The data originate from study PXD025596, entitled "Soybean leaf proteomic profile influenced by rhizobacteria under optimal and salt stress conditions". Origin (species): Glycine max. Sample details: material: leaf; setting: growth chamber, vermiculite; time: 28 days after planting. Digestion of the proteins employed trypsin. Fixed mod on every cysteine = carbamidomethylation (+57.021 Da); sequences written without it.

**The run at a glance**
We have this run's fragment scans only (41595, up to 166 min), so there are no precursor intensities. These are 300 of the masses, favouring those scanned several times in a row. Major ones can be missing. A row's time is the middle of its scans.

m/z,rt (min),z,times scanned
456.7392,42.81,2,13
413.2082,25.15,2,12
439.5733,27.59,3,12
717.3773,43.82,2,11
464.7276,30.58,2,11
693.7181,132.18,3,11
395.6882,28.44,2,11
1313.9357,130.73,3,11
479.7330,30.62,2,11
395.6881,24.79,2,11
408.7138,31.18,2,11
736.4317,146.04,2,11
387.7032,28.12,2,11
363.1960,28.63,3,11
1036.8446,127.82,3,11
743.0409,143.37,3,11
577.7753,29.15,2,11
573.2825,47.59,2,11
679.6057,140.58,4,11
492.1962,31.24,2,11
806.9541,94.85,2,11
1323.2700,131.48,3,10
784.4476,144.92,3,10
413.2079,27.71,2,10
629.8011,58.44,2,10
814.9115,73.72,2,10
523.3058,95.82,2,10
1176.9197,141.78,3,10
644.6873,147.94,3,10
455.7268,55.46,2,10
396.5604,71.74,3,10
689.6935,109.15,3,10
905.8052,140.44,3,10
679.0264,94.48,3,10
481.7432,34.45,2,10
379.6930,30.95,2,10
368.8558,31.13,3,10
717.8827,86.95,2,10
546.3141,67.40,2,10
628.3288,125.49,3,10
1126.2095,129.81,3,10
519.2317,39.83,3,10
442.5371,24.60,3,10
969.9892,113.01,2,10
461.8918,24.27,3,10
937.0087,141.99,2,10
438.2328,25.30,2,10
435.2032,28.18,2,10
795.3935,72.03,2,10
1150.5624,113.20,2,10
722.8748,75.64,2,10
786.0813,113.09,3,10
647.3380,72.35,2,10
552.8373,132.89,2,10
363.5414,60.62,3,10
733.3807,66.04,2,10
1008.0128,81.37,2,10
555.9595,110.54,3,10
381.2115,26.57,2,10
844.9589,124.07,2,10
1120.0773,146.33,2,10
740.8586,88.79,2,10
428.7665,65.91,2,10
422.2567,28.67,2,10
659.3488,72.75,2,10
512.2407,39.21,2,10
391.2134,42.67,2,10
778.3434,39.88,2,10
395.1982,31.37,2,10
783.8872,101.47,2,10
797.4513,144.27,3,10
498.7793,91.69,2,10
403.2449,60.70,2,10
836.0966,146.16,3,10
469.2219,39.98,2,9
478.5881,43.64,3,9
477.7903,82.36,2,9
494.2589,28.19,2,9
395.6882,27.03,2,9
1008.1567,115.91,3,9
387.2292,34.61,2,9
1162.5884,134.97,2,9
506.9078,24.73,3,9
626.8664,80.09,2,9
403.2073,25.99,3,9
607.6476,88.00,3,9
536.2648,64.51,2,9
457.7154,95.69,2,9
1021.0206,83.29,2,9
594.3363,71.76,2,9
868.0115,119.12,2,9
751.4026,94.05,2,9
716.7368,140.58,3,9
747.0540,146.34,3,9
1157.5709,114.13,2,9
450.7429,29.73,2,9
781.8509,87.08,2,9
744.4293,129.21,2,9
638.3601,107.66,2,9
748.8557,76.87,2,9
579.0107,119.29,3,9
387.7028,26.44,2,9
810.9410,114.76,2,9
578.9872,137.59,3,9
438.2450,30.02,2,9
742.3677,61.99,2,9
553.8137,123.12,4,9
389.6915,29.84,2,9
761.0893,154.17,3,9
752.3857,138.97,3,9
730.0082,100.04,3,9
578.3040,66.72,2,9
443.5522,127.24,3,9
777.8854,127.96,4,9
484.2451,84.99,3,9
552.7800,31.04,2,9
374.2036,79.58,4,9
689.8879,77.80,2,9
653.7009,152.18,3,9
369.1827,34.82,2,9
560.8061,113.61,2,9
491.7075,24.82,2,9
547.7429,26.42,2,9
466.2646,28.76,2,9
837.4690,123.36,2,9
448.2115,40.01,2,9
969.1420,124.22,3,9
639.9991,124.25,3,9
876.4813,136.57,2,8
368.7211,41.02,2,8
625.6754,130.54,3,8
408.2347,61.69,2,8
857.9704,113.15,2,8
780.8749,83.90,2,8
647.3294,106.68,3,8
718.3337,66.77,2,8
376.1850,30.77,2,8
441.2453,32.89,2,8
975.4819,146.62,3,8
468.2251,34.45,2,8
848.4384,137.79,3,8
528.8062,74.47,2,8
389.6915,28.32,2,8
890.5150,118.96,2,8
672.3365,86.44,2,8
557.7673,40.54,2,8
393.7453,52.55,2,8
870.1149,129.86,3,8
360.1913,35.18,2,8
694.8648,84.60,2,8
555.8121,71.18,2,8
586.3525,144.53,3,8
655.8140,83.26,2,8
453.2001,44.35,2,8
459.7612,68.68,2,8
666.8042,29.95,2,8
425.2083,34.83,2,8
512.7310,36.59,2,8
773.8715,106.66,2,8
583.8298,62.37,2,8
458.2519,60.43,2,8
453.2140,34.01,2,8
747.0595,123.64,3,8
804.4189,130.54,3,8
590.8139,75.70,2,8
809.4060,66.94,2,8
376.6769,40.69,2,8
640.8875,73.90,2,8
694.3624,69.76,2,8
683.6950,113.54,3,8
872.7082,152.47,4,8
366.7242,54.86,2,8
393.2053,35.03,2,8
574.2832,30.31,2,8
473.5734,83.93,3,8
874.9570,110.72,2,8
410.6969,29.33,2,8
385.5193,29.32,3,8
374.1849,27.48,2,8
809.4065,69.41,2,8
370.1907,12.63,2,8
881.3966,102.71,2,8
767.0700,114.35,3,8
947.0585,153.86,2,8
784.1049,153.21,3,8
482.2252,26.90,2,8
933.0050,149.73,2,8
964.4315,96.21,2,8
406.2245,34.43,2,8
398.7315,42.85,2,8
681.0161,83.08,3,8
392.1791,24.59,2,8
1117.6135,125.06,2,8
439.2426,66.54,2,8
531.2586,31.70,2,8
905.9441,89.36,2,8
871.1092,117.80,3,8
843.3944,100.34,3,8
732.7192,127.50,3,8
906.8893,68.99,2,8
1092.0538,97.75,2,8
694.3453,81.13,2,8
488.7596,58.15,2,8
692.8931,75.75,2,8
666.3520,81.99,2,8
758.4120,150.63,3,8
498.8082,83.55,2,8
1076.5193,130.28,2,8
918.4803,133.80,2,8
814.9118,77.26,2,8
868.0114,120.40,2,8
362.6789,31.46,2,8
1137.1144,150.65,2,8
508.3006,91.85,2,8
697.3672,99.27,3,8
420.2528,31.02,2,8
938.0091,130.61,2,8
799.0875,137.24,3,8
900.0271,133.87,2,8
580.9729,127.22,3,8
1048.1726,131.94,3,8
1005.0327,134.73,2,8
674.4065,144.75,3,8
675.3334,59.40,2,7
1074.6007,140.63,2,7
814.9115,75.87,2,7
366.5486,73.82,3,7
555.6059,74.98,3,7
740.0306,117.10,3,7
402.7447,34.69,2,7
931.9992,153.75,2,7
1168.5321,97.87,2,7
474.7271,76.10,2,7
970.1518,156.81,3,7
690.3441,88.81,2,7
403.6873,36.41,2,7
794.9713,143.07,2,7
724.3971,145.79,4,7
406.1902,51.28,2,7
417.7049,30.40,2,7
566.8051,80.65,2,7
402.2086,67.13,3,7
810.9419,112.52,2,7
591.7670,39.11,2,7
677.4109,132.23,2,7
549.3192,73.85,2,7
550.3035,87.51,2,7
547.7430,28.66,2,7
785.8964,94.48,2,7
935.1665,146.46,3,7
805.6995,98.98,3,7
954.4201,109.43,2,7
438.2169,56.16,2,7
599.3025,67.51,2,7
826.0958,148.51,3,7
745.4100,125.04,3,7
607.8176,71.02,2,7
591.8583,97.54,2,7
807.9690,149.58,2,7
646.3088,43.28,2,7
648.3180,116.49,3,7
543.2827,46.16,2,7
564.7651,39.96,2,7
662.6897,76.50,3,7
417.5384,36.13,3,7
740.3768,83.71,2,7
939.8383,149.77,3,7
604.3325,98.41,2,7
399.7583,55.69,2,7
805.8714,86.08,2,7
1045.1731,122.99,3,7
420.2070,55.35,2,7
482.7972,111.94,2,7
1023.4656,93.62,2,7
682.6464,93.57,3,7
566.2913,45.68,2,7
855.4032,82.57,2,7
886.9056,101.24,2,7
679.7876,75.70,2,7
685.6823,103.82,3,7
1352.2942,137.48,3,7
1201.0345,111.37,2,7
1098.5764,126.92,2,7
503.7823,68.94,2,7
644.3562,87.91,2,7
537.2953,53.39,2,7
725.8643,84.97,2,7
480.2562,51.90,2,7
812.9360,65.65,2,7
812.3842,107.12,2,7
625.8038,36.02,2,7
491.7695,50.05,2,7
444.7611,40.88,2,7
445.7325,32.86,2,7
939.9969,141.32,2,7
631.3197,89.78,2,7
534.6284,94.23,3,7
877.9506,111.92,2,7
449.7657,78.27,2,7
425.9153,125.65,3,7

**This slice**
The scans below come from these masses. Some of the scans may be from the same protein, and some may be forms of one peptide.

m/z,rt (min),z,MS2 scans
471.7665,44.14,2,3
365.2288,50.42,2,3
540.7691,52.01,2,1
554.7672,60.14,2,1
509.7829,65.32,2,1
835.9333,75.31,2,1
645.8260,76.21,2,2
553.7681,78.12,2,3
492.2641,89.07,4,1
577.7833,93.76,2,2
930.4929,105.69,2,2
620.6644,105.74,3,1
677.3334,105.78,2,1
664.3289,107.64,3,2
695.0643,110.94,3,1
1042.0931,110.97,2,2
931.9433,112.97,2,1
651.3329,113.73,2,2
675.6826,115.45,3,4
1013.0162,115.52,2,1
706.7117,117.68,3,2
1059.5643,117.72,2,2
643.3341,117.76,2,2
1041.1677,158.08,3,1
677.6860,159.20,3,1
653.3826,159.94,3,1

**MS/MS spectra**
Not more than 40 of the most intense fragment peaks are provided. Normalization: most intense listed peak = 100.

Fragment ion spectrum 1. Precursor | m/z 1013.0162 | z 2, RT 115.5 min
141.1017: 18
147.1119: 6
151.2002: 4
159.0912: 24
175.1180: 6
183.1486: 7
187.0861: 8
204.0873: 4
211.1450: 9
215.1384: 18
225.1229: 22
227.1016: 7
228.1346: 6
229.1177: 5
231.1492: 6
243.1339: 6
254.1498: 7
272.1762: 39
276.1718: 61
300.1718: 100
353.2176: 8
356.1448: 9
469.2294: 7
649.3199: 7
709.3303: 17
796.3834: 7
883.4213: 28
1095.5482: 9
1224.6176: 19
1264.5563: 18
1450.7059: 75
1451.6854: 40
Peak identities: 147.11 y1, 649.32 y6, 796.38 y7, 883.42 y8, 1095.55 y10, 1224.62 y11, 1450.71 y13, 300.17 b2, 272.18 a2, 215.14 int EL-CO, 225.12 int EL-H2O, 227.10 int PE, 243.13 int EL, 276.17 int FK, 356.14 int PEE, 469.23 int PEEL, 159.09 imm. W
Putative peptide: LWFKPEELVSFTSNAEK
Reliability: near certain, 99%
From: Nucleoside diphosphate kinase (LOC100527141, I1KPJ5)

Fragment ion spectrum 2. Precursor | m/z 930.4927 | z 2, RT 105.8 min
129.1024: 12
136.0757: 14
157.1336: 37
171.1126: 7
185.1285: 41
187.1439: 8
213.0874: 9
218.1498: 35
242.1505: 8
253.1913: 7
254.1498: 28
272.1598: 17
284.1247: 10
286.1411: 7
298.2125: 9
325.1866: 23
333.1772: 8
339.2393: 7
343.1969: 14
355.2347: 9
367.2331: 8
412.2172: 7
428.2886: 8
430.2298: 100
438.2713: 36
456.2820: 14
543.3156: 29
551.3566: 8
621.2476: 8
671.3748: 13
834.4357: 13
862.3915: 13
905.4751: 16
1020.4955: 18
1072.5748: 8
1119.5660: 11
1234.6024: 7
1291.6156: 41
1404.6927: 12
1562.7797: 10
Peak identities: 218.15 y2, 333.18 y3, 430.23 y4, 543.32 y5, 671.37 y6, 834.44 y7, 905.48 y8, 1020.50 y9, 1119.57 y10, 1234.60 y11, 1291.62 y12, 1404.69 y13, 1562.78 y15, 185.13 b2, 298.21 b3, 355.23 b4, 456.28 b5, 129.10 y1-H2O, 412.22 y4-H2O, 438.27 b5-H2O, 551.36 b6-H2O, 157.13 a2, 428.29 a5, 171.11 int IG, 213.09 int PD, 242.15 int QL, 254.15 int IGT-H2O, 272.16 int IGT, 284.12 int PDA, 286.14 int IGD, 136.08 imm. Y
Putative peptide: AIIGTIGDVDAYQLPDAK
Reliability: near certain, 99%
From: Peptidase M16C associated domain-containing protein (LOC100778773, A0A0R4J2L6)

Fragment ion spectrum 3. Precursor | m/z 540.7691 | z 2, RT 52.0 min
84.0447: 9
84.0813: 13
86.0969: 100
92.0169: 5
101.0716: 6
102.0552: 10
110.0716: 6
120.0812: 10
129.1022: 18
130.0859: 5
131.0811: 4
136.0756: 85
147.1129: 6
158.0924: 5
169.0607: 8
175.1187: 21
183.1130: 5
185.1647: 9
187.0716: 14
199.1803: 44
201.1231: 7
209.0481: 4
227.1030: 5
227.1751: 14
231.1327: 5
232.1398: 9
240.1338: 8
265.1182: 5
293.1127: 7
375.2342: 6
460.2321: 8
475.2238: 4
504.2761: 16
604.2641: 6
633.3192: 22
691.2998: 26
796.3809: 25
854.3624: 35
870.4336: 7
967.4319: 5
Peak identities: 175.12 y1, 232.14 y2, 475.22 y4, 604.26 y5, 691.30 y6, 854.36 y7, 227.18 b2, 158.09 y1-NH3, 199.18 a2, 169.06 int EG-H2O, 187.07 int EG, 84.04 imm. E-H2O, 86.10 imm. L/I, 102.06 imm. E, 136.08 imm. Y
Putative peptide: LLYSENEGR
Reliability: near certain, 99%
From: Alpha-mannosidase (LOC100795651, I1N814)

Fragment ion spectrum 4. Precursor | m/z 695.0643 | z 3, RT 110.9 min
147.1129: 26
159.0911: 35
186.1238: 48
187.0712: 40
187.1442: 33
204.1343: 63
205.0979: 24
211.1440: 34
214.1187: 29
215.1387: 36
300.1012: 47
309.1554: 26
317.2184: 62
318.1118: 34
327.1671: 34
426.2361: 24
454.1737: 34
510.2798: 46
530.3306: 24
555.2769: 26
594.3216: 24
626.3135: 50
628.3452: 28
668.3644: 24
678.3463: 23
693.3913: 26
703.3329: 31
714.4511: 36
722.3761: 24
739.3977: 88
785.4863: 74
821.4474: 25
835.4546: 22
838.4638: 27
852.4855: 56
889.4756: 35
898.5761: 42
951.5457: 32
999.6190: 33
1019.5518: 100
Peak identities: 147.11 y1, 204.13 y2, 317.22 y3, 594.32 y5, 693.39 y6, 821.45 y7, 1019.55 y9, 510.28 y9^2, 211.14 b2, 668.36 b6, 739.40 b7, 852.49 b8, 951.55 b9, 186.12 y2-H2O, 722.38 b7-NH3, 835.45 b8-NH3, 187.14 int LT-CO, 214.12 int VN, 215.14 int LT, 309.16 int PTQ-H2O, 327.17 int PTQ, 426.24 int PLTN, 555.28 int PLTNE, 626.31 int PLTNEA
Putative peptide: LPLTNEAIVIPTQVNYIGK
Reliability: near certain, 99%
From: Peptidase M16C associated domain-containing protein (LOC100778773, A0A0R4J2L6)
Looks chimeric with: EGMATLAALNVLGK/2 at m/z 694.38, with 187.07 b2, 318.11 b3, 530.33 y5, 714.45 y7, 785.49 y8, 898.58 y9, 999.62 y10

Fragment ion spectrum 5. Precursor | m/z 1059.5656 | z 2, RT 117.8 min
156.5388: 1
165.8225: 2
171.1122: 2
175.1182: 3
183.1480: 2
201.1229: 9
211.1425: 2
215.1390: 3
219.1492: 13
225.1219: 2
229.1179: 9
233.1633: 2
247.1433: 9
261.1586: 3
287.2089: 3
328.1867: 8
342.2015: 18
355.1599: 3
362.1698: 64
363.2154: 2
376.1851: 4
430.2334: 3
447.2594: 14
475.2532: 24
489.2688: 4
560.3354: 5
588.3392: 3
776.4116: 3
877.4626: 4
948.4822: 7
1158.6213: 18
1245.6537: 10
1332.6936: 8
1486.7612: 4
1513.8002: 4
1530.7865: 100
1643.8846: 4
Peak identities: 175.12 y1, 948.48 y8, 1158.62 y10, 1245.65 y11, 1332.69 y12, 1530.79 y14, 247.14 b2, 362.17 b3, 475.25 b4, 588.34 b5, 219.15 a2, 447.26 a4, 183.15 int LP-CO, 201.12 int DL-CO, 211.14 int LP, 229.12 int DL, 328.19 int VDL, 342.20 int DLL
Putative peptide: FVDLLPTSSPIATTTWNVR
Reliability: near certain, 99%
From: Peptidase M16C associated domain-containing protein (LOC100778773, A0A0R4J2L6)

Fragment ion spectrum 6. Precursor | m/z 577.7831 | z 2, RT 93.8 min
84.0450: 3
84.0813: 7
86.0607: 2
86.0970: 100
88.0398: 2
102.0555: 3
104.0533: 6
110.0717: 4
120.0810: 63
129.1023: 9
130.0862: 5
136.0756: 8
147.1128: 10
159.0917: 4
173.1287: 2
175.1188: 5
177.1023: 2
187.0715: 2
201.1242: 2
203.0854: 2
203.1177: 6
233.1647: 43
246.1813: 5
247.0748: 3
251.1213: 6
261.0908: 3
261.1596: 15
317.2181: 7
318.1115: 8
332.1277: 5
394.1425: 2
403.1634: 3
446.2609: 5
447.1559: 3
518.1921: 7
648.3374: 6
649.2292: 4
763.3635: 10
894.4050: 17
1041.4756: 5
Peak identities: 147.11 y1, 246.18 y2, 317.22 y3, 446.26 y4, 648.34 y6, 763.36 y7, 894.41 y8, 1041.48 y9, 261.16 b2, 129.10 y1-H2O, 130.09 y1-NH3, 233.16 a2, 187.07 int DA, 203.09 int AM, 247.07 int MD, 261.09 int ME, 318.11 int MDA, 332.13 int AME, 394.14 int FMD, 403.16 int AMEA, 447.16 int DAME, 84.05 imm. E-H2O, 84.08 imm. K-NH3, 86.10 imm. L/I, 88.04 imm. D, 102.06 imm. E, 104.05 imm. M, 120.08 imm. F
Putative peptide: IFMDAMEAVK
Reliability: near certain, 99%
From: Peptidase M16C associated domain-containing protein (LOC100778773, A0A0R4J2L6)

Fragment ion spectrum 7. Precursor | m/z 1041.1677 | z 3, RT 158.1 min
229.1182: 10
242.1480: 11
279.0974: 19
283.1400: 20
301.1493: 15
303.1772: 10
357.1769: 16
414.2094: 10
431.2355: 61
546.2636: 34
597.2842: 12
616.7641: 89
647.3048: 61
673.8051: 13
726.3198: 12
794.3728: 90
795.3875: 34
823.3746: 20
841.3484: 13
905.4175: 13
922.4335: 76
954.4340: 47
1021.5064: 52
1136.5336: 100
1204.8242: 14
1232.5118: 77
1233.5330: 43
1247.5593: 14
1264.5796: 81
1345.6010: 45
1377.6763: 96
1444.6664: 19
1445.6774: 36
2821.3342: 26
Peak identities: 303.18 y2, 431.24 y3, 546.26 y4, 647.30 y5, 794.37 y6, 922.43 y7, 1021.51 y8, 1136.53 y9, 1264.58 y10, 1377.68 y11, 597.28 b6, 726.32 b7, 841.35 b8, 954.43 b9, 1232.51 b11, 616.76 b11^2, 1345.60 b12, 1444.67 b13, 823.37 b15^2, 414.21 y3-NH3, 905.42 y7-NH3, 1247.56 y10-NH3, 283.14 b4-CH4SO, 229.12 int DL, 242.15 int LQ, 279.10 int YD, 301.15 int VNS, 357.18 int LQD
Putative peptide: AM[Oxidation]AGHIEDLYDLVNSVLQDVQFTDQQR
Reliability: near certain, 99%
From: Peptidase M16C associated domain-containing protein (LOC100778773, A0A0R4J2L6)

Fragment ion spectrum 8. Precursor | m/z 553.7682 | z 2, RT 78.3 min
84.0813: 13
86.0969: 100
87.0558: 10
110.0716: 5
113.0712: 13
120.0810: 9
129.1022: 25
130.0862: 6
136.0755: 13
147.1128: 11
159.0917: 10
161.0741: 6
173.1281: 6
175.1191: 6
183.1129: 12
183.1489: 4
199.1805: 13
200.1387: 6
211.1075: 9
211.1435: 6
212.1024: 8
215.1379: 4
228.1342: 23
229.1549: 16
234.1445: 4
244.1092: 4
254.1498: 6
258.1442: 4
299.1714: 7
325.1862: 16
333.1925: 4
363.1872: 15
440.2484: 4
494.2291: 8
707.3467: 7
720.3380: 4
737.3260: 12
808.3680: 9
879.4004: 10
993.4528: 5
Peak identities: 147.11 y1, 363.19 y3, 494.23 y4, 737.33 y6, 808.37 y7, 879.40 y8, 993.45 y9, 228.13 b2, 299.17 b3, 129.10 y1-H2O, 130.09 y1-NH3, 258.14 y2-H2O, 211.11 b2-NH3, 200.14 a2, 244.11 int GW, 84.08 imm. K-NH3, 86.10 imm. L/I, 87.06 imm. N, 159.09 imm. W
Putative peptide: LNAAGWMSEK
Reliability: near certain, 99%
From: Peptidase M16C associated domain-containing protein (LOC100778773, A0A0R4J2L6)

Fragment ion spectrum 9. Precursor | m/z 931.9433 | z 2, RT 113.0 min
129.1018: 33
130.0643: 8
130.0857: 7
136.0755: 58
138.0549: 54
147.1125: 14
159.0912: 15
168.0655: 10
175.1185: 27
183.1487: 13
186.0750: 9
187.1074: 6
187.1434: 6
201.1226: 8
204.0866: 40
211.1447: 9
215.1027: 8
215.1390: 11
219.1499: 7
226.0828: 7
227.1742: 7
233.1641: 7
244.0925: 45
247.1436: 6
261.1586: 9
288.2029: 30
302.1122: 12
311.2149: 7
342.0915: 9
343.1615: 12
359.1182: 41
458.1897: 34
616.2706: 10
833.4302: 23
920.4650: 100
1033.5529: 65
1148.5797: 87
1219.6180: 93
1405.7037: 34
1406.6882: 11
Peak identities: 175.12 y1, 288.20 y2, 833.43 y7, 920.47 y8, 1033.55 y9, 1148.58 y10, 1219.62 y11, 1405.70 y12, 215.10 b2, 343.16 b3, 458.19 b4, 187.11 a2, 201.12 int IS, 244.09 int DQ, 302.11 int DW, 359.12 int DQD, 159.09 imm. W
Putative peptide: VDQDWADISSSLEEIR
Reliability: near certain, 99%
From: Peptidase M16C associated domain-containing protein (LOC100778773, A0A0R4J2L6)

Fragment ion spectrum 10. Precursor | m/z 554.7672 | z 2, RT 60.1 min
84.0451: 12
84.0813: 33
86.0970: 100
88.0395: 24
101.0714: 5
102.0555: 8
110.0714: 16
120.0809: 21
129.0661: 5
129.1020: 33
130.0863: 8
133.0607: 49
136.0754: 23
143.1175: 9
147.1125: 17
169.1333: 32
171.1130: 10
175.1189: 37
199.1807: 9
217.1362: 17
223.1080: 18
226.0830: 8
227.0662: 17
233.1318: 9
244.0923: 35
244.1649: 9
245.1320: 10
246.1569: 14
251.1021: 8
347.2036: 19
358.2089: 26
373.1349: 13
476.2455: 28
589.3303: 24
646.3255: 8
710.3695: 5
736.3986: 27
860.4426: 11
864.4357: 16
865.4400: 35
Peak identities: 175.12 y1, 347.20 y3, 476.25 y4, 589.33 y5, 736.40 y6, 865.44 y7, 244.09 b2, 373.13 b3, 226.08 b2-H2O, 227.07 b2-NH3, 88.04 a1, 84.05 imm. E-H2O, 86.10 imm. L/I, 101.07 imm. Q, 102.06 imm. E, 120.08 imm. F
Putative peptide: DQEFIEATR
Reliability: near certain, 99%
From: Aspartic proteinase (LOC100801598, A0A0R0GA69)

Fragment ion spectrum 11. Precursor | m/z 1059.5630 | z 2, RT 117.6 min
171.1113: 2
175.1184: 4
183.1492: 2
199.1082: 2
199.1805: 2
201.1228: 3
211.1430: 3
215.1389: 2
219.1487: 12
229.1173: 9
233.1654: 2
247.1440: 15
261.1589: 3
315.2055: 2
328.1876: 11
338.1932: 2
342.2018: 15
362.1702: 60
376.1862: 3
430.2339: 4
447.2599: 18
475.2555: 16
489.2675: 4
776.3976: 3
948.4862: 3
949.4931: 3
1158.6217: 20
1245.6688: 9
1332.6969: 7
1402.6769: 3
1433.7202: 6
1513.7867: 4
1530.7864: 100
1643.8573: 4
The same precursor as scan 5 and at about the same time. Recurring here: scan 5's b3, b4, y1, y8, y10, y11, y12 and y14.
Peak identities: 175.12 y1, 776.40 y6, 948.49 y8, 1158.62 y10, 1245.67 y11, 1332.70 y12, 1433.72 y13, 1530.79 y14, 1643.86 y15, 247.14 b2, 362.17 b3, 475.26 b4, 1513.79 y14-NH3, 219.15 a2, 447.26 a4, 171.11 int PT-CO, 183.15 int LP-CO, 199.11 int PT, 201.12 int DL-CO, 211.14 int LP, 229.12 int DL, 328.19 int VDL, 342.20 int DLL, 949.49 y8 iso1
Putative peptide: FVDLLPTSSPIATTTWNVR
Reliability: near certain, 99%
From: Peptidase M16C associated domain-containing protein (LOC100778773, A0A0R4J2L6)

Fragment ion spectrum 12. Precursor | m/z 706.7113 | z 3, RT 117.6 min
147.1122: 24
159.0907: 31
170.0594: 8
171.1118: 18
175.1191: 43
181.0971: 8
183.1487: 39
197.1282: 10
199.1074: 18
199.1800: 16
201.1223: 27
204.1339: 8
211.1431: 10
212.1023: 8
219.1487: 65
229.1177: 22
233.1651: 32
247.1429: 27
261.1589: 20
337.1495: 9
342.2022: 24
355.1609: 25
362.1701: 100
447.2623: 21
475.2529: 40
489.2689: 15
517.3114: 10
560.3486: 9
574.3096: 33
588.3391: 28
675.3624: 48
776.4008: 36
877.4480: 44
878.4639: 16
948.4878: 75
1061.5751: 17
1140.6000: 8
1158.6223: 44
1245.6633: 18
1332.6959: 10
The same neutral mass as scan 11, at another charge and at about the same time. Recurring here: that scan's b3, b4, y1, y6, y8, y10, y11 and y12.
Peak identities: 175.12 y1, 574.31 y4, 675.36 y5, 776.40 y6, 877.45 y7, 948.49 y8, 1061.58 y9, 1158.62 y10, 1245.66 y11, 1332.70 y12, 247.14 b2, 362.17 b3, 475.25 b4, 588.34 b5, 1140.60 y10-H2O, 219.15 a2, 447.26 a4, 171.11 int PT-CO, 181.10 int PT-H2O, 183.15 int LP-CO, 199.11 int PT, 201.12 int DL-CO, 211.14 int LP, 229.12 int DL, 342.20 int DLL, 159.09 imm. W
Putative peptide: FVDLLPTSSPIATTTWNVR
Reliability: near certain, 99%
From: Peptidase M16C associated domain-containing protein (LOC100778773, A0A0R4J2L6)

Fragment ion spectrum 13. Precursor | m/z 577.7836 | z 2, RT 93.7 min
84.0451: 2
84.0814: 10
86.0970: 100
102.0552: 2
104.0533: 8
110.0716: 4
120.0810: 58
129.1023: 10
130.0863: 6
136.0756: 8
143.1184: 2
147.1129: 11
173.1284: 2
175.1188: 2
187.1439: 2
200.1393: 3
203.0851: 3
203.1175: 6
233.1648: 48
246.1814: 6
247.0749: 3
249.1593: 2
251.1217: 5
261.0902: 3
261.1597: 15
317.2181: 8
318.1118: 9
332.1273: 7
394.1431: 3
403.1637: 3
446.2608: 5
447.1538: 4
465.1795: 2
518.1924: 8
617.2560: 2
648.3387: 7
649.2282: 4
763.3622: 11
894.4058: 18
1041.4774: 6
The same precursor as scan 6 and at about the same time. Recurring here: that scan's y1, y2, y3, y4, y6, y7, y8 and y9.
Peak identities: 147.11 y1, 246.18 y2, 317.22 y3, 446.26 y4, 648.34 y6, 763.36 y7, 894.41 y8, 1041.48 y9, 261.16 b2, 129.10 y1-H2O, 130.09 y1-NH3, 233.16 a2, 203.09 int AM, 247.07 int MD, 261.09 int ME, 318.11 int MDA, 332.13 int AME, 394.14 int FMD, 403.16 int AMEA, 447.15 int DAME, 465.18 int FMDA, 84.05 imm. E-H2O, 84.08 imm. K-NH3, 86.10 imm. L/I, 102.06 imm. E, 104.05 imm. M, 120.08 imm. F
Putative peptide: IFMDAMEAVK
Reliability: near certain, 99%
From: Peptidase M16C associated domain-containing protein (LOC100778773, A0A0R4J2L6)

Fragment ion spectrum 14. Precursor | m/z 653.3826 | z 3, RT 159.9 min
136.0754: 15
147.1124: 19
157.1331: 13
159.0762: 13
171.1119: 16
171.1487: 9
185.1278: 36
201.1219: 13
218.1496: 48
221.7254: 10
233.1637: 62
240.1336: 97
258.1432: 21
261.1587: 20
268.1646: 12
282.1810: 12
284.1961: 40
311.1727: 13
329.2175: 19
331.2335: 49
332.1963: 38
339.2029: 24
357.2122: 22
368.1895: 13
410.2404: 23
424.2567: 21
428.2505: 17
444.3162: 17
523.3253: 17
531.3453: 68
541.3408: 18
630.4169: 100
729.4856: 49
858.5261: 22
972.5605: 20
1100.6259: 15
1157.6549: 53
Peak identities: 147.11 y1, 218.15 y2, 331.23 y3, 444.32 y4, 531.35 y5, 630.42 y6, 729.49 y7, 858.53 y8, 972.56 y9, 1157.65 y12, 159.08 b2, 258.14 b3, 357.21 b4, 428.25 b5, 201.12 y2-NH3, 240.13 b3-H2O, 339.20 b4-H2O, 410.24 b5-H2O, 523.33 b6-H2O, 329.22 a4, 157.13 int AL-CO, 171.11 int VA, 185.13 int AL, 233.16 int LF-CO, 261.16 int LF, 284.20 int VAL, 332.20 int ALF
Putative peptide: ASVVALFLGGANEVVSILAK
Reliability: near certain, 99%
From: FAD-binding PCMH-type domain-containing protein (LOC100788233, I1L0H7)

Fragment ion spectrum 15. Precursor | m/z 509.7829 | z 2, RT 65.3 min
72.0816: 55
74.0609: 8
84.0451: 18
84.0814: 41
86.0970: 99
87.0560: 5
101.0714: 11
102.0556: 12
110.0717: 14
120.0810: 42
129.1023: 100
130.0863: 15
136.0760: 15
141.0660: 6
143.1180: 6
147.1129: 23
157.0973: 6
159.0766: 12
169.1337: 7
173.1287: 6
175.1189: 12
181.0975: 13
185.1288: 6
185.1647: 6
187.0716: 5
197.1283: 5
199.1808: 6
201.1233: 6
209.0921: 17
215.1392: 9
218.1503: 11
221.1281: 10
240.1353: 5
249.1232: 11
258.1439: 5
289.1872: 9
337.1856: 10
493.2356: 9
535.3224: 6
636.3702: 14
Peak identities: 147.11 y1, 218.15 y2, 289.19 y3, 535.32 y5, 636.37 y6, 129.10 y1-H2O, 130.09 y1-NH3, 201.12 y2-NH3, 209.09 b2-H2O, 102.06 a1, 240.14 int GVT-H2O, 258.14 int GVT, 72.08 imm. V, 74.06 imm. T, 84.05 imm. E-H2O, 84.08 imm. K-NH3, 120.08 imm. F
Putative peptide: EPGVTFVAAK
Reliability: near certain, 99%
From: Aspartic proteinase (LOC100801598, A0A0R0GA69)

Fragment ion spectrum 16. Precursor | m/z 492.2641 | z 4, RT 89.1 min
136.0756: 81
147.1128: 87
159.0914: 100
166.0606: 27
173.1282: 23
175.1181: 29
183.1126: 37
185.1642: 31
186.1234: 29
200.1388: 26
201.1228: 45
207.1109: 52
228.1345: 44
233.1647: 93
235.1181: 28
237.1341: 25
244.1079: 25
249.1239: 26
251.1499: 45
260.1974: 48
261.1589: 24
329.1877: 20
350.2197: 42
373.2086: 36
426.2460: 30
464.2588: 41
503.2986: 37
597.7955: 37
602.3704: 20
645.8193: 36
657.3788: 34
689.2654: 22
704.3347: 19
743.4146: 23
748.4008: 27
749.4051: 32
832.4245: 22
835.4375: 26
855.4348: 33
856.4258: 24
Peak identities: 147.11 y1, 260.20 y2, 503.30 y4, 602.37 y5, 832.42 y7, 645.82 y11^2, 228.13 b2, 464.26 b4, 200.14 a2, 350.22 int VHL, 689.27 int PHSHDD, 159.09 imm. W
Putative peptide: LNVHLVPHSHDDVGWLK
Reliability: near certain, 99%
From: Alpha-mannosidase (LOC100795651, I1N814)

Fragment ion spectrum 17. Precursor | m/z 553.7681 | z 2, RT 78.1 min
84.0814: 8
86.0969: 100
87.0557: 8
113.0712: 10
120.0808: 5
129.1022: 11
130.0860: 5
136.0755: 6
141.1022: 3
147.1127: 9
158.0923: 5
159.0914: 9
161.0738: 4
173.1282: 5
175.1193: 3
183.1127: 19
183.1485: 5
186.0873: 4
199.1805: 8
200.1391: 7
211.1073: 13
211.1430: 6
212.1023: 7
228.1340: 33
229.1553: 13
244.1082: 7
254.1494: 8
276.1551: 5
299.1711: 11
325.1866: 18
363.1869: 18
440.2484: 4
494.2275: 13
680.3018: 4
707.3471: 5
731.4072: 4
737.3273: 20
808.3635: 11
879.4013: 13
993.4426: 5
Same precursor as scan 8 and at about the same time. Recurring here: that scan's b3, y1, y3, y4, y6, y7, y8 and y9.
Peak identities: 147.11 y1, 276.16 y2, 363.19 y3, 494.23 y4, 680.30 y5, 737.33 y6, 808.36 y7, 879.40 y8, 993.44 y9, 228.13 b2, 299.17 b3, 129.10 y1-H2O, 130.09 y1-NH3, 211.11 b2-NH3, 200.14 a2, 158.09 int NA-CO, 186.09 int NA, 244.11 int GW, 84.08 imm. K-NH3, 86.10 imm. L/I, 87.06 imm. N, 159.09 imm. W
Putative peptide: LNAAGWMSEK
Reliability: near certain, 99%
From: Peptidase M16C associated domain-containing protein (LOC100778773, A0A0R4J2L6)

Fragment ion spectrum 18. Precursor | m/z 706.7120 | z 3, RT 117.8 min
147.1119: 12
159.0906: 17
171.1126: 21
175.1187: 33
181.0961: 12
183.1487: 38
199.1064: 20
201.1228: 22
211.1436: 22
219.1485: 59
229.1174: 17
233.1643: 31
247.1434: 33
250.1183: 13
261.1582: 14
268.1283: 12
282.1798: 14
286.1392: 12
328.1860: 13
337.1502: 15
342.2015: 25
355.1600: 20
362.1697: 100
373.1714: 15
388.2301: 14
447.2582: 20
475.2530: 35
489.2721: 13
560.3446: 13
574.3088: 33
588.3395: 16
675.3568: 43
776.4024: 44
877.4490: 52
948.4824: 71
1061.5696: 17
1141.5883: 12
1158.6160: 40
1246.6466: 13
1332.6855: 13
Same precursor as scan 12 and at about the same time. The peaks in common include that scan's y4, y5, y6, y7, y8, y9, y10 and y12.
Peak identities: 175.12 y1, 388.23 y3, 574.31 y4, 675.36 y5, 776.40 y6, 877.45 y7, 948.48 y8, 1061.57 y9, 1158.62 y10, 1332.69 y12, 247.14 b2, 362.17 b3, 475.25 b4, 588.34 b5, 1141.59 y10-NH3, 219.15 a2, 447.26 a4, 560.34 a5, 171.11 int PT-CO, 181.10 int PT-H2O, 183.15 int LP-CO, 199.11 int PT, 201.12 int DL-CO, 211.14 int LP, 229.12 int DL, 268.13 int PTS-H2O, 282.18 int PIA, 286.14 int PTS, 328.19 int VDL, 342.20 int DLL, 373.17 int PTSS, 159.09 imm. W
Putative peptide: FVDLLPTSSPIATTTWNVR
Reliability: near certain, 99%
From: Peptidase M16C associated domain-containing protein (LOC100778773, A0A0R4J2L6)

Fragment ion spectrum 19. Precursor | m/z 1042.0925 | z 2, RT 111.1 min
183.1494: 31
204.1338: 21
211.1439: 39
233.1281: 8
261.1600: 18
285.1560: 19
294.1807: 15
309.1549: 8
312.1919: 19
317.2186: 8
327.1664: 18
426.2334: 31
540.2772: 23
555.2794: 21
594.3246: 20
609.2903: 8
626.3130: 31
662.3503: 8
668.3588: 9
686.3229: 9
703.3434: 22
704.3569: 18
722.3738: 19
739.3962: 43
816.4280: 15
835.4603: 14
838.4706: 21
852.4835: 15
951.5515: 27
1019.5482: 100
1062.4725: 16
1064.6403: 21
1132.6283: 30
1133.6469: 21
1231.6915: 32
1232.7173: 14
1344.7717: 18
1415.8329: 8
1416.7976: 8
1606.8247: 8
The same neutral mass as scan 4, in a different charge state and at about the same time. The peaks in common include scan 4's b6, b7, b8, b9, y2, y3, y5 and y9.
Peak identities: 204.13 y2, 317.22 y3, 594.32 y5, 1019.55 y9, 1132.63 y10, 1231.69 y11, 1344.77 y12, 1415.83 y13, 211.14 b2, 668.36 b6, 739.40 b7, 852.48 b8, 951.55 b9, 1064.64 b10, 722.37 b7-NH3, 835.46 b8-NH3, 183.15 a2, 294.18 int PLT-H2O, 309.15 int PTQ-H2O, 312.19 int PLT, 327.17 int PTQ, 426.23 int PLTN, 540.28 int PTQVN, 555.28 int PLTNE, 626.31 int PLTNEA, 703.34 int PTQVNY
Putative peptide: LPLTNEAIVIPTQVNYIGK
Reliability: very likely, 95%
From: Peptidase M16C associated domain-containing protein (LOC100778773, A0A0R4J2L6)

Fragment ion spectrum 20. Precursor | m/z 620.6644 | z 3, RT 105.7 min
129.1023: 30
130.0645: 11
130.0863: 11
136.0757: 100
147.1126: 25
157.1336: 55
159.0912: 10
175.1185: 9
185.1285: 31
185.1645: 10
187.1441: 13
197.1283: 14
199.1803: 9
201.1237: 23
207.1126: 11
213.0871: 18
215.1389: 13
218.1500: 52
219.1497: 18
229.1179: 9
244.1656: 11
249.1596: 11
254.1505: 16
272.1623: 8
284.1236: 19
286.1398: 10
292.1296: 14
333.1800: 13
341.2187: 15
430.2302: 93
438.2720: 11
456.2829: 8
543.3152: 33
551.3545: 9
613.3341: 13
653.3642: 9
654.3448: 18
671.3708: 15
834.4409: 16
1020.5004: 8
The same neutral mass as scan 2, in a different charge state and at about the same time. Shared peaks include scan 2's b5, y2, y3, y4, y5, y6, y7 and y9.
Peak identities: 147.11 y1, 218.15 y2, 333.18 y3, 430.23 y4, 543.32 y5, 272.16 y5^2, 671.37 y6, 834.44 y7, 1020.50 y9, 185.13 b2, 456.28 b5, 129.10 y1-H2O, 130.09 y1-NH3, 201.12 y2-NH3, 653.36 y6-H2O, 654.34 y6-NH3, 438.27 b5-H2O, 551.35 b6-H2O, 157.13 a2, 187.14 int TI-CO, 197.13 int TI-H2O, 213.09 int PD, 215.14 int TI, 284.12 int PDA, 286.14 int IGD, 292.13 int YQ, 136.08 imm. Y
Putative peptide: AIIGTIGDVDAYQLPDAK
Reliability: near certain, 99%
From: Peptidase M16C associated domain-containing protein (LOC100778773, A0A0R4J2L6)

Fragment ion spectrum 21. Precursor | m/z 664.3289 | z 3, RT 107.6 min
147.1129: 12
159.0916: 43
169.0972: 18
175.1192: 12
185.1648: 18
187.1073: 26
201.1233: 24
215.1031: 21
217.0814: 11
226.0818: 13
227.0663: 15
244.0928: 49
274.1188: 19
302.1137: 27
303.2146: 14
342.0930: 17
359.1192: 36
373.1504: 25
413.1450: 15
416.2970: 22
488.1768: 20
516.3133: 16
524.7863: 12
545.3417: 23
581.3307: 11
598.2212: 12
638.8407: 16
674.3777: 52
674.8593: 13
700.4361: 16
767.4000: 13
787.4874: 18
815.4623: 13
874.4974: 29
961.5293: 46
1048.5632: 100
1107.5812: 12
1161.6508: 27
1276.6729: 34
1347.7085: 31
Compared with scan 9, the neutral mass is about 128.09 Da heavier. The peaks in common include that scan's b2. Moved by the same mass: that scan's y1 to 303.21 (y2 here), y2 to 416.30 (y3 here), y7 to 961.53 (y8 here), y8 to 1048.56 (y9 here), y9 to 1161.65 (y10 here).
Peak identities: 147.11 y1, 303.21 y2, 416.30 y3, 545.34 y4, 674.38 y5, 874.50 y7, 961.53 y8, 1048.56 y9, 524.79 y9^2, 1161.65 y10, 581.33 y10^2, 1276.67 y11, 638.84 y11^2, 1347.71 y12, 767.40 y13^2, 215.10 b2, 187.11 a2, 201.12 int IS, 244.09 int DQ, 274.12 int DW-CO, 302.11 int DW, 359.12 int DQD, 373.15 int DWA, 488.18 int DWAD, 159.09 imm. W
Putative peptide: VDQDWADISSSLEEIRK
Reliability: near certain, 99%
From: Peptidase M16C associated domain-containing protein (LOC100778773, A0A0R4J2L6)

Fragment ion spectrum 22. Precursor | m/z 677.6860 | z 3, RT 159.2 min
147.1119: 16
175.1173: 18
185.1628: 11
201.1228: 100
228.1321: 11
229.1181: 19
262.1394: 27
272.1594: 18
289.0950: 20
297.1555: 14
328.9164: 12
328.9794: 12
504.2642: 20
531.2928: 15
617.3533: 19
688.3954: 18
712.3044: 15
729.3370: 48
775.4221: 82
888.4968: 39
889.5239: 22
Peak identities: 147.11 y1, 262.14 y2, 504.26 y4, 617.35 y5, 688.40 y6, 775.42 y7, 888.50 y8, 289.10 b3, 729.34 b7, 712.30 b7-NH3, 201.12 int IS, 228.13 int VQ, 229.12 int LD, 272.16 int ISA
Putative peptide: GACVQNVLDSVISALLEDK
Reliability: near certain, 99%
From: Alpha-mannosidase (LOC100795651, I1N814)

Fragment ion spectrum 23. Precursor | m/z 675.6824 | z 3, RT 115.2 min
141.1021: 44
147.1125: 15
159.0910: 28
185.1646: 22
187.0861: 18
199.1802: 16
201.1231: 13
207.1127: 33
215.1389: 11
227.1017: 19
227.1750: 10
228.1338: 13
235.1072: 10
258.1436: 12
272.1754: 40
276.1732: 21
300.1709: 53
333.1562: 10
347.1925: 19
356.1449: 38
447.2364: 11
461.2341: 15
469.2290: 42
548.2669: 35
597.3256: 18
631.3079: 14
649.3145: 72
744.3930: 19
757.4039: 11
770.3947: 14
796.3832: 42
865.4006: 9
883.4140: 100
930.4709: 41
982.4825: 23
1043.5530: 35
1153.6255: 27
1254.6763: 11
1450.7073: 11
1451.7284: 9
The same neutral mass as scan 1, at another charge and at about the same time. Recurring here: that scan's b2, y1, y6, y7, y8 and y13.
Peak identities: 147.11 y1, 347.19 y3, 461.23 y4, 548.27 y5, 649.31 y6, 796.38 y7, 883.41 y8, 982.48 y9, 1450.71 y13, 300.17 b2, 447.24 b3, 930.47 b7, 1043.55 b8, 258.14 y2-H2O, 631.31 y6-H2O, 865.40 y8-H2O, 272.18 a2, 207.11 int SF-CO, 227.10 int PE, 235.11 int SF, 356.14 int PEE, 469.23 int PEEL, 159.09 imm. W
Putative peptide: LWFKPEELVSFTSNAEK
Reliability: near certain, 99%
From: Nucleoside diphosphate kinase (LOC100527141, I1KPJ5)

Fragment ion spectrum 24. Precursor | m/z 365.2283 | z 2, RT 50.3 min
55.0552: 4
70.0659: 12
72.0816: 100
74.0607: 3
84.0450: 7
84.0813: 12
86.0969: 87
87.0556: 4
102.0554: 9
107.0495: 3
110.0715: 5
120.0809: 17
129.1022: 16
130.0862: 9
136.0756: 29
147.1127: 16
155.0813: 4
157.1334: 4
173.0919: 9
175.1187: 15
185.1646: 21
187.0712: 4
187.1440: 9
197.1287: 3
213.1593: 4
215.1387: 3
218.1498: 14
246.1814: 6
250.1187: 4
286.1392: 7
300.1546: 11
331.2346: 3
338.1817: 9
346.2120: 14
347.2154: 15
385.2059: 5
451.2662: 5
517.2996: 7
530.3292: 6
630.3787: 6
Peak identities: 147.11 y1, 246.18 y2, 630.38 y6, 385.21 b4, 130.09 y1-NH3, 129.10 a2, 185.16 int IV-CO, 213.16 int IV, 286.14 int GDI, 72.08 imm. V, 84.08 imm. K-NH3, 86.10 imm. L/I
Putative peptide: VGDIVVK
Reliability: very likely, 85%
From: Aspartic proteinase (LOC100801598, A0A0R0GA69)

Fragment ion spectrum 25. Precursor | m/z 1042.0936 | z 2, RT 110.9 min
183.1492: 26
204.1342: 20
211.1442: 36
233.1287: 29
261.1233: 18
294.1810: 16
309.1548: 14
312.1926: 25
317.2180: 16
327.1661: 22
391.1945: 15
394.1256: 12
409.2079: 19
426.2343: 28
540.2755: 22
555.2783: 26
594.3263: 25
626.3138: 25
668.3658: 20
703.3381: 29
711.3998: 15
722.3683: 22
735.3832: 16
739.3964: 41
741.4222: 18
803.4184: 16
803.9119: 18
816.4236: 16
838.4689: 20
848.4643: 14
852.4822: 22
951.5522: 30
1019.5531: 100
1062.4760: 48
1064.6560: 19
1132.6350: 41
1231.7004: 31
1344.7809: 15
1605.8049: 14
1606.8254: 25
The same neutral mass as scan 4, at another charge and at about the same time. Recurring here: that scan's b6, b7, b8, b9, y2, y3, y5 and y9.
Peak identities: 204.13 y2, 317.22 y3, 594.33 y5, 1019.55 y9, 1132.64 y10, 1231.70 y11, 1344.78 y12, 211.14 b2, 668.37 b6, 739.40 b7, 852.48 b8, 951.55 b9, 722.37 b7-NH3, 183.15 a2, 711.40 a7, 294.18 int PLT-H2O, 309.15 int PTQ-H2O, 312.19 int PLT, 327.17 int PTQ, 391.19 int NYI, 426.23 int PLTN, 540.28 int PTQVN, 555.28 int PLTNE, 626.31 int PLTNEA, 703.34 int PTQVNY
Putative peptide: LPLTNEAIVIPTQVNYIGK
Reliability: very likely, 95%
From: Peptidase M16C associated domain-containing protein (LOC100778773, A0A0R4J2L6)

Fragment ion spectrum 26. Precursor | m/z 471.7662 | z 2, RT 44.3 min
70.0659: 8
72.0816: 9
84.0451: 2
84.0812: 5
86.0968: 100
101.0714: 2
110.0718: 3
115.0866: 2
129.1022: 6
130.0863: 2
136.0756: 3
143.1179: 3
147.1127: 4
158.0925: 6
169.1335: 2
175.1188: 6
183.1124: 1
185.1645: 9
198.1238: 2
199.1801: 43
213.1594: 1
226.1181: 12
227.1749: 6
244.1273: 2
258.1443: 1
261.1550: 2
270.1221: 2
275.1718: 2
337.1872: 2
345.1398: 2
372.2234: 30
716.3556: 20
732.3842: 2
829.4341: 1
Peak identities: 147.11 y1, 275.17 y2, 372.22 y3, 244.13 y4^2, 716.36 y7, 829.43 y8, 227.17 b2, 129.10 y1-H2O, 130.09 y1-NH3, 258.14 y2-NH3, 199.18 a2, 198.12 int PQ-CO, 226.12 int PQ, 345.14 int GATD, 70.07 imm. P, 84.05 imm. Q-NH3, 84.08 imm. K-NH3, 86.10 imm. L/I, 101.07 imm. Q
Putative peptide: LIGATDPQK
Reliability: near certain, 99%
From: Nucleoside diphosphate kinase (LOC100527141, I1KPJ5)

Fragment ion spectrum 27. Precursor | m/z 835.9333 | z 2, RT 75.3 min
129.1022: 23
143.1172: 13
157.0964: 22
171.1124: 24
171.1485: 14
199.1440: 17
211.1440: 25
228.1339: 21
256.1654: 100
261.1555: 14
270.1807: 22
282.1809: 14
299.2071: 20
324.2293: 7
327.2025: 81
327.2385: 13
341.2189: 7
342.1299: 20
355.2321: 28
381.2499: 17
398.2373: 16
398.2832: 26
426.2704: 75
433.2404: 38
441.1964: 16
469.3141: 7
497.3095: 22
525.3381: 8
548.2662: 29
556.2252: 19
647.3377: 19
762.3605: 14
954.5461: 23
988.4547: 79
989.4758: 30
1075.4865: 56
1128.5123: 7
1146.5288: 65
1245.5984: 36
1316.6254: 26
Peak identities: 261.16 y2, 433.24 y4, 548.27 y5, 647.34 y6, 762.36 y7, 988.45 y9, 1075.49 y10, 1146.53 y11, 1245.60 y12, 1316.63 y13, 157.10 b2, 256.17 b3, 355.23 b4, 426.27 b5, 525.34 b6, 1128.51 y11-H2O, 129.10 a2, 327.24 a4, 143.12 int VA-CO, 171.11 int VA, 171.15 int VV-CO, 199.14 int VV, 270.18 int VVA, 341.22 int VAVA, 342.13 int PED, 441.20 int PEDV, 556.23 int PEDVD
Putative peptide: GVVVAVASPEDVDTANK
Reliability: near certain, 99%
From: Peptidase M16C associated domain-containing protein (LOC100778773, A0A0R4J2L6)

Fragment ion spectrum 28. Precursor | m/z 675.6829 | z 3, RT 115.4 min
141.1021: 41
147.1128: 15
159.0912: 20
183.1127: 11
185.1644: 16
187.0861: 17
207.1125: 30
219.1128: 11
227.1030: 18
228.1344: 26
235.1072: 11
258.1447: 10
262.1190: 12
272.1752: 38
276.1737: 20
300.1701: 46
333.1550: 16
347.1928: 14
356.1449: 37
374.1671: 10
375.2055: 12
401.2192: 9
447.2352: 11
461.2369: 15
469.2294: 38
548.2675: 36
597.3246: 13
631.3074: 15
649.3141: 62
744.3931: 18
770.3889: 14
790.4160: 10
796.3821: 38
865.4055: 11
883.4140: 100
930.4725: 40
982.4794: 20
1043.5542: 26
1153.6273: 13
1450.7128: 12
The same precursor as scan 23 and at about the same time. Shared peaks include scan 23's y3, y4, y5, y6, y7, y8, y9 and y13.
Peak identities: 147.11 y1, 347.19 y3, 461.24 y4, 548.27 y5, 649.31 y6, 796.38 y7, 883.41 y8, 982.48 y9, 1450.71 y13, 300.17 b2, 447.24 b3, 401.22 b6^2, 930.47 b7, 1043.55 b8, 258.14 y2-H2O, 631.31 y6-H2O, 865.41 y8-H2O, 272.18 a2, 207.11 int SF-CO, 227.10 int PE, 235.11 int SF, 356.14 int PEE, 374.17 int TSNA, 469.23 int PEEL, 159.09 imm. W
Putative peptide: LWFKPEELVSFTSNAEK
Reliability: near certain, 99%
From: Nucleoside diphosphate kinase (LOC100527141, I1KPJ5)

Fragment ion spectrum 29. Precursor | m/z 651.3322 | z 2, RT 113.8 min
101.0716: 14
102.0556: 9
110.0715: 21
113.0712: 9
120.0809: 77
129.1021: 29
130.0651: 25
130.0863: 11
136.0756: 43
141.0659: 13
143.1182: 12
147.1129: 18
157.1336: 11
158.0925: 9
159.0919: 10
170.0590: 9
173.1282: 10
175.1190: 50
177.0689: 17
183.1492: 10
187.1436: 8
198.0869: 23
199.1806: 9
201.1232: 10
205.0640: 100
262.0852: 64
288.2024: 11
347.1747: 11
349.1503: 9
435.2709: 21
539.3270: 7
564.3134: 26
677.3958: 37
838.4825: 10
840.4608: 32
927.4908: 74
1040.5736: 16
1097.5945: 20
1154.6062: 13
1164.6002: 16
Peak identities: 175.12 y1, 288.20 y2, 435.27 y3, 564.31 y4, 677.40 y5, 840.46 y6, 927.49 y7, 1040.57 y8, 1097.59 y9, 205.06 b2, 262.09 b3, 158.09 y1-NH3, 141.07 b2-CH4SO, 198.09 b3-CH4SO, 177.07 a2, 173.13 int LS-CO, 201.12 int LS, 102.06 imm. E, 120.08 imm. F, 136.08 imm. Y
Putative peptide: M[Oxidation]GGLSYLEFLR
Reliability: near certain, 99%
From: Peptidase M16C associated domain-containing protein (LOC100778773, A0A0R4J2L6)

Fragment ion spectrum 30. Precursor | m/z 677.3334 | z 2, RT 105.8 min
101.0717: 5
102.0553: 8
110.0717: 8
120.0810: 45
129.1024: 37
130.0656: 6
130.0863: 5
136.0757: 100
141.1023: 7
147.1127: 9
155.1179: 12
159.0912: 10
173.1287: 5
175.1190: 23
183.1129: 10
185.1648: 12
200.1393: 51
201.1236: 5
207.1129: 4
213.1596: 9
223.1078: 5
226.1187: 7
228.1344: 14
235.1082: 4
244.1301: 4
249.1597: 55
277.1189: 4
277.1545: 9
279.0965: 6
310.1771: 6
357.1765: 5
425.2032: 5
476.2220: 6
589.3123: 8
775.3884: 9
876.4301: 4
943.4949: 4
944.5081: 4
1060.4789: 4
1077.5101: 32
Peak identities: 175.12 y1, 476.22 y3, 589.31 y4, 775.39 y5, 876.43 y6, 1077.51 y8, 277.15 b2, 1060.48 y8-NH3, 249.16 a2, 173.13 int IS-CO, 183.11 int IS-H2O, 201.12 int IS, 136.08 imm. Y, 159.09 imm. W
Putative peptide: YISNTWLWDR
Reliability: near certain, 99%
From: Peptidase M16C associated domain-containing protein (LOC100778773, A0A0R4J2L6)

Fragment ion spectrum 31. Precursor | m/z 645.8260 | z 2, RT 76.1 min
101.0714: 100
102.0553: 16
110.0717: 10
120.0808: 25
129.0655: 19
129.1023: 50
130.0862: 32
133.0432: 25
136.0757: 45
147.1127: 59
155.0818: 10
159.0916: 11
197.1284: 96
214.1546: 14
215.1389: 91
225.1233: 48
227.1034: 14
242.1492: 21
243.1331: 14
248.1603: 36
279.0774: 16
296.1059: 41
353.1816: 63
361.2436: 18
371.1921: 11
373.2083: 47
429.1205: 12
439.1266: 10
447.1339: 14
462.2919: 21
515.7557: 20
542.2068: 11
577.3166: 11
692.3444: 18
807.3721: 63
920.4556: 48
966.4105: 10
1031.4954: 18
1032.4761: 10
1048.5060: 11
Peak identities: 147.11 y1, 248.16 y2, 361.24 y3, 462.29 y4, 577.32 y5, 692.34 y6, 807.37 y7, 920.46 y8, 1048.51 y9, 243.13 b2, 371.19 b3, 129.10 y1-H2O, 130.09 y1-NH3, 1031.50 y9-NH3, 515.76 y9-H2O^2, 225.12 b2-H2O, 353.18 b3-H2O, 102.06 a1, 215.14 a2, 214.15 int LQ-CO, 242.15 int LQ, 447.13 int DDDT, 101.07 imm. Q
Putative peptide: ELQIDDDTLTK
Reliability: near certain, 99%
From: Peptidase M16C associated domain-containing protein (LOC100778773, A0A0R4J2L6)

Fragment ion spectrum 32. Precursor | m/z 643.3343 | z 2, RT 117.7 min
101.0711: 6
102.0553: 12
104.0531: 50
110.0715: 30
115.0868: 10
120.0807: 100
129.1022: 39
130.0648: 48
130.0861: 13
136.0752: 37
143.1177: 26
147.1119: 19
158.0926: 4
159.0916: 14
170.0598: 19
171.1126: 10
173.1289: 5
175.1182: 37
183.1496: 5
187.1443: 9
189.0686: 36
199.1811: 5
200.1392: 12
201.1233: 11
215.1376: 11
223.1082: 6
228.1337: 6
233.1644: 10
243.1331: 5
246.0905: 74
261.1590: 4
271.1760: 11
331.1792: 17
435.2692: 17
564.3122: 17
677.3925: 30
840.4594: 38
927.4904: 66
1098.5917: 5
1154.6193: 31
Against scan 29, this peptide measures about 16.00 Da lighter. Recurring here: scan 29's y1, y3, y4, y5, y6 and y7. Shifted by that mass: scan 29's b2 to 189.07, b3 to 246.09.
Peak identities: 175.12 y1, 435.27 y3, 564.31 y4, 677.39 y5, 840.46 y6, 927.49 y7, 1154.62 y10, 189.07 b2, 246.09 b3, 158.09 y1-NH3, 271.18 y2-NH3, 143.12 int GL-CO, 171.11 int GL, 173.13 int LS-CO, 201.12 int LS, 215.14 int LE-CO, 228.13 int GGL, 233.16 int FL-CO, 243.13 int LE, 261.16 int FL, 102.06 imm. E, 104.05 imm. M, 120.08 imm. F, 136.08 imm. Y
Putative peptide: MGGLSYLEFLR
Reliability: near certain, 99%
From: Peptidase M16C associated domain-containing protein (LOC100778773, A0A0R4J2L6)

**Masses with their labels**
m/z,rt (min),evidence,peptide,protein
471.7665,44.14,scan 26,LIGATDPQK,Nucleoside diphosphate kinase (I1KPJ5)
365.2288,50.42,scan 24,VGDIVVK,Aspartic proteinase (A0A0R0GA69)
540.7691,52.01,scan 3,LLYSENEGR,Alpha-mannosidase (I1N814)
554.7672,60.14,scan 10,DQEFIEATR,Aspartic proteinase (A0A0R0GA69)
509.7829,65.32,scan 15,EPGVTFVAAK,Aspartic proteinase (A0A0R0GA69)
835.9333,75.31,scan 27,GVVVAVASPEDVDTANK,Peptidase M16C associated domain-containing protein (A0A0R4J2L6)
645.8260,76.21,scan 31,ELQIDDDTLTK,Peptidase M16C associated domain-containing protein (A0A0R4J2L6)
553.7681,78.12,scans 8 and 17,LNAAGWMSEK,Peptidase M16C associated domain-containing protein (A0A0R4J2L6)
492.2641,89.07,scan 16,LNVHLVPHSHDDVGWLK,Alpha-mannosidase (I1N814)
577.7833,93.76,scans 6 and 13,IFMDAMEAVK,Peptidase M16C associated domain-containing protein (A0A0R4J2L6)
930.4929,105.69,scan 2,AIIGTIGDVDAYQLPDAK,Peptidase M16C associated domain-containing protein (A0A0R4J2L6)
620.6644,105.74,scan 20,AIIGTIGDVDAYQLPDAK,Peptidase M16C associated domain-containing protein (A0A0R4J2L6)
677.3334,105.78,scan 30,YISNTWLWDR,Peptidase M16C associated domain-containing protein (A0A0R4J2L6)
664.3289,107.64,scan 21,VDQDWADISSSLEEIRK,Peptidase M16C associated domain-containing protein (A0A0R4J2L6)
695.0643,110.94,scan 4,LPLTNEAIVIPTQVNYIGK,Peptidase M16C associated domain-containing protein (A0A0R4J2L6)
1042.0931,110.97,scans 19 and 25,LPLTNEAIVIPTQVNYIGK,Peptidase M16C associated domain-containing protein (A0A0R4J2L6)
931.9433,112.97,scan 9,VDQDWADISSSLEEIR,Peptidase M16C associated domain-containing protein (A0A0R4J2L6)
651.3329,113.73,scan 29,M[Oxidation]GGLSYLEFLR,Peptidase M16C associated domain-containing protein (A0A0R4J2L6)
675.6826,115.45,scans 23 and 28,LWFKPEELVSFTSNAEK,Nucleoside diphosphate kinase (I1KPJ5)
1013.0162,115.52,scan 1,LWFKPEELVSFTSNAEK,Nucleoside diphosphate kinase (I1KPJ5)
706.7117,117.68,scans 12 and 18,FVDLLPTSSPIATTTWNVR,Peptidase M16C associated domain-containing protein (A0A0R4J2L6)
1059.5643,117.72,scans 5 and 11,FVDLLPTSSPIATTTWNVR,Peptidase M16C associated domain-containing protein (A0A0R4J2L6)
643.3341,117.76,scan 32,MGGLSYLEFLR,Peptidase M16C associated domain-containing protein (A0A0R4J2L6)
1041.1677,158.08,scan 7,AM[Oxidation]AGHIEDLYDLVNSVLQDVQFTDQQR,Peptidase M16C associated domain-containing protein (A0A0R4J2L6)
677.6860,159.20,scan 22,GACVQNVLDSVISALLEDK,Alpha-mannosidase (I1N814)
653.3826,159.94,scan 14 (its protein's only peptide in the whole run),ASVVALFLGGANEVVSILAK,FAD-binding PCMH-type domain-containing protein (I1L0H7) (rests on one peptide)

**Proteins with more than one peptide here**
- Scans 1, 23, 26 and 28: 2 peptides of Nucleoside diphosphate kinase (LOC100527141, I1KPJ5). These scans cover residues 172-180 and 214-230 of its 236 residues.
- Scans 2, 4, 5, 6, 7, 8, 9, 11, 12, 13, 17, 18, 19, 20, 21, 25, 27, 29, 30, 31 and 32: 12 peptides of Peptidase M16C associated domain-containing protein (LOC100778773, A0A0R4J2L6). These scans cover residues 733-759, 791-811, 817-833, 862-899, 920-929, 976-1004, 1038-1047 and 1050-1066 of its 1078 residues.
- Scans 3, 16 and 22: 3 peptides of Alpha-mannosidase (LOC100795651, I1N814). These scans cover residues 38-54, 69-87 and 609-617 of its 1024 residues.
- Scans 10, 15 and 24: 3 peptides of Aspartic proteinase (LOC100801598, A0A0R0GA69). These scans cover residues 161-186 of its 511 residues.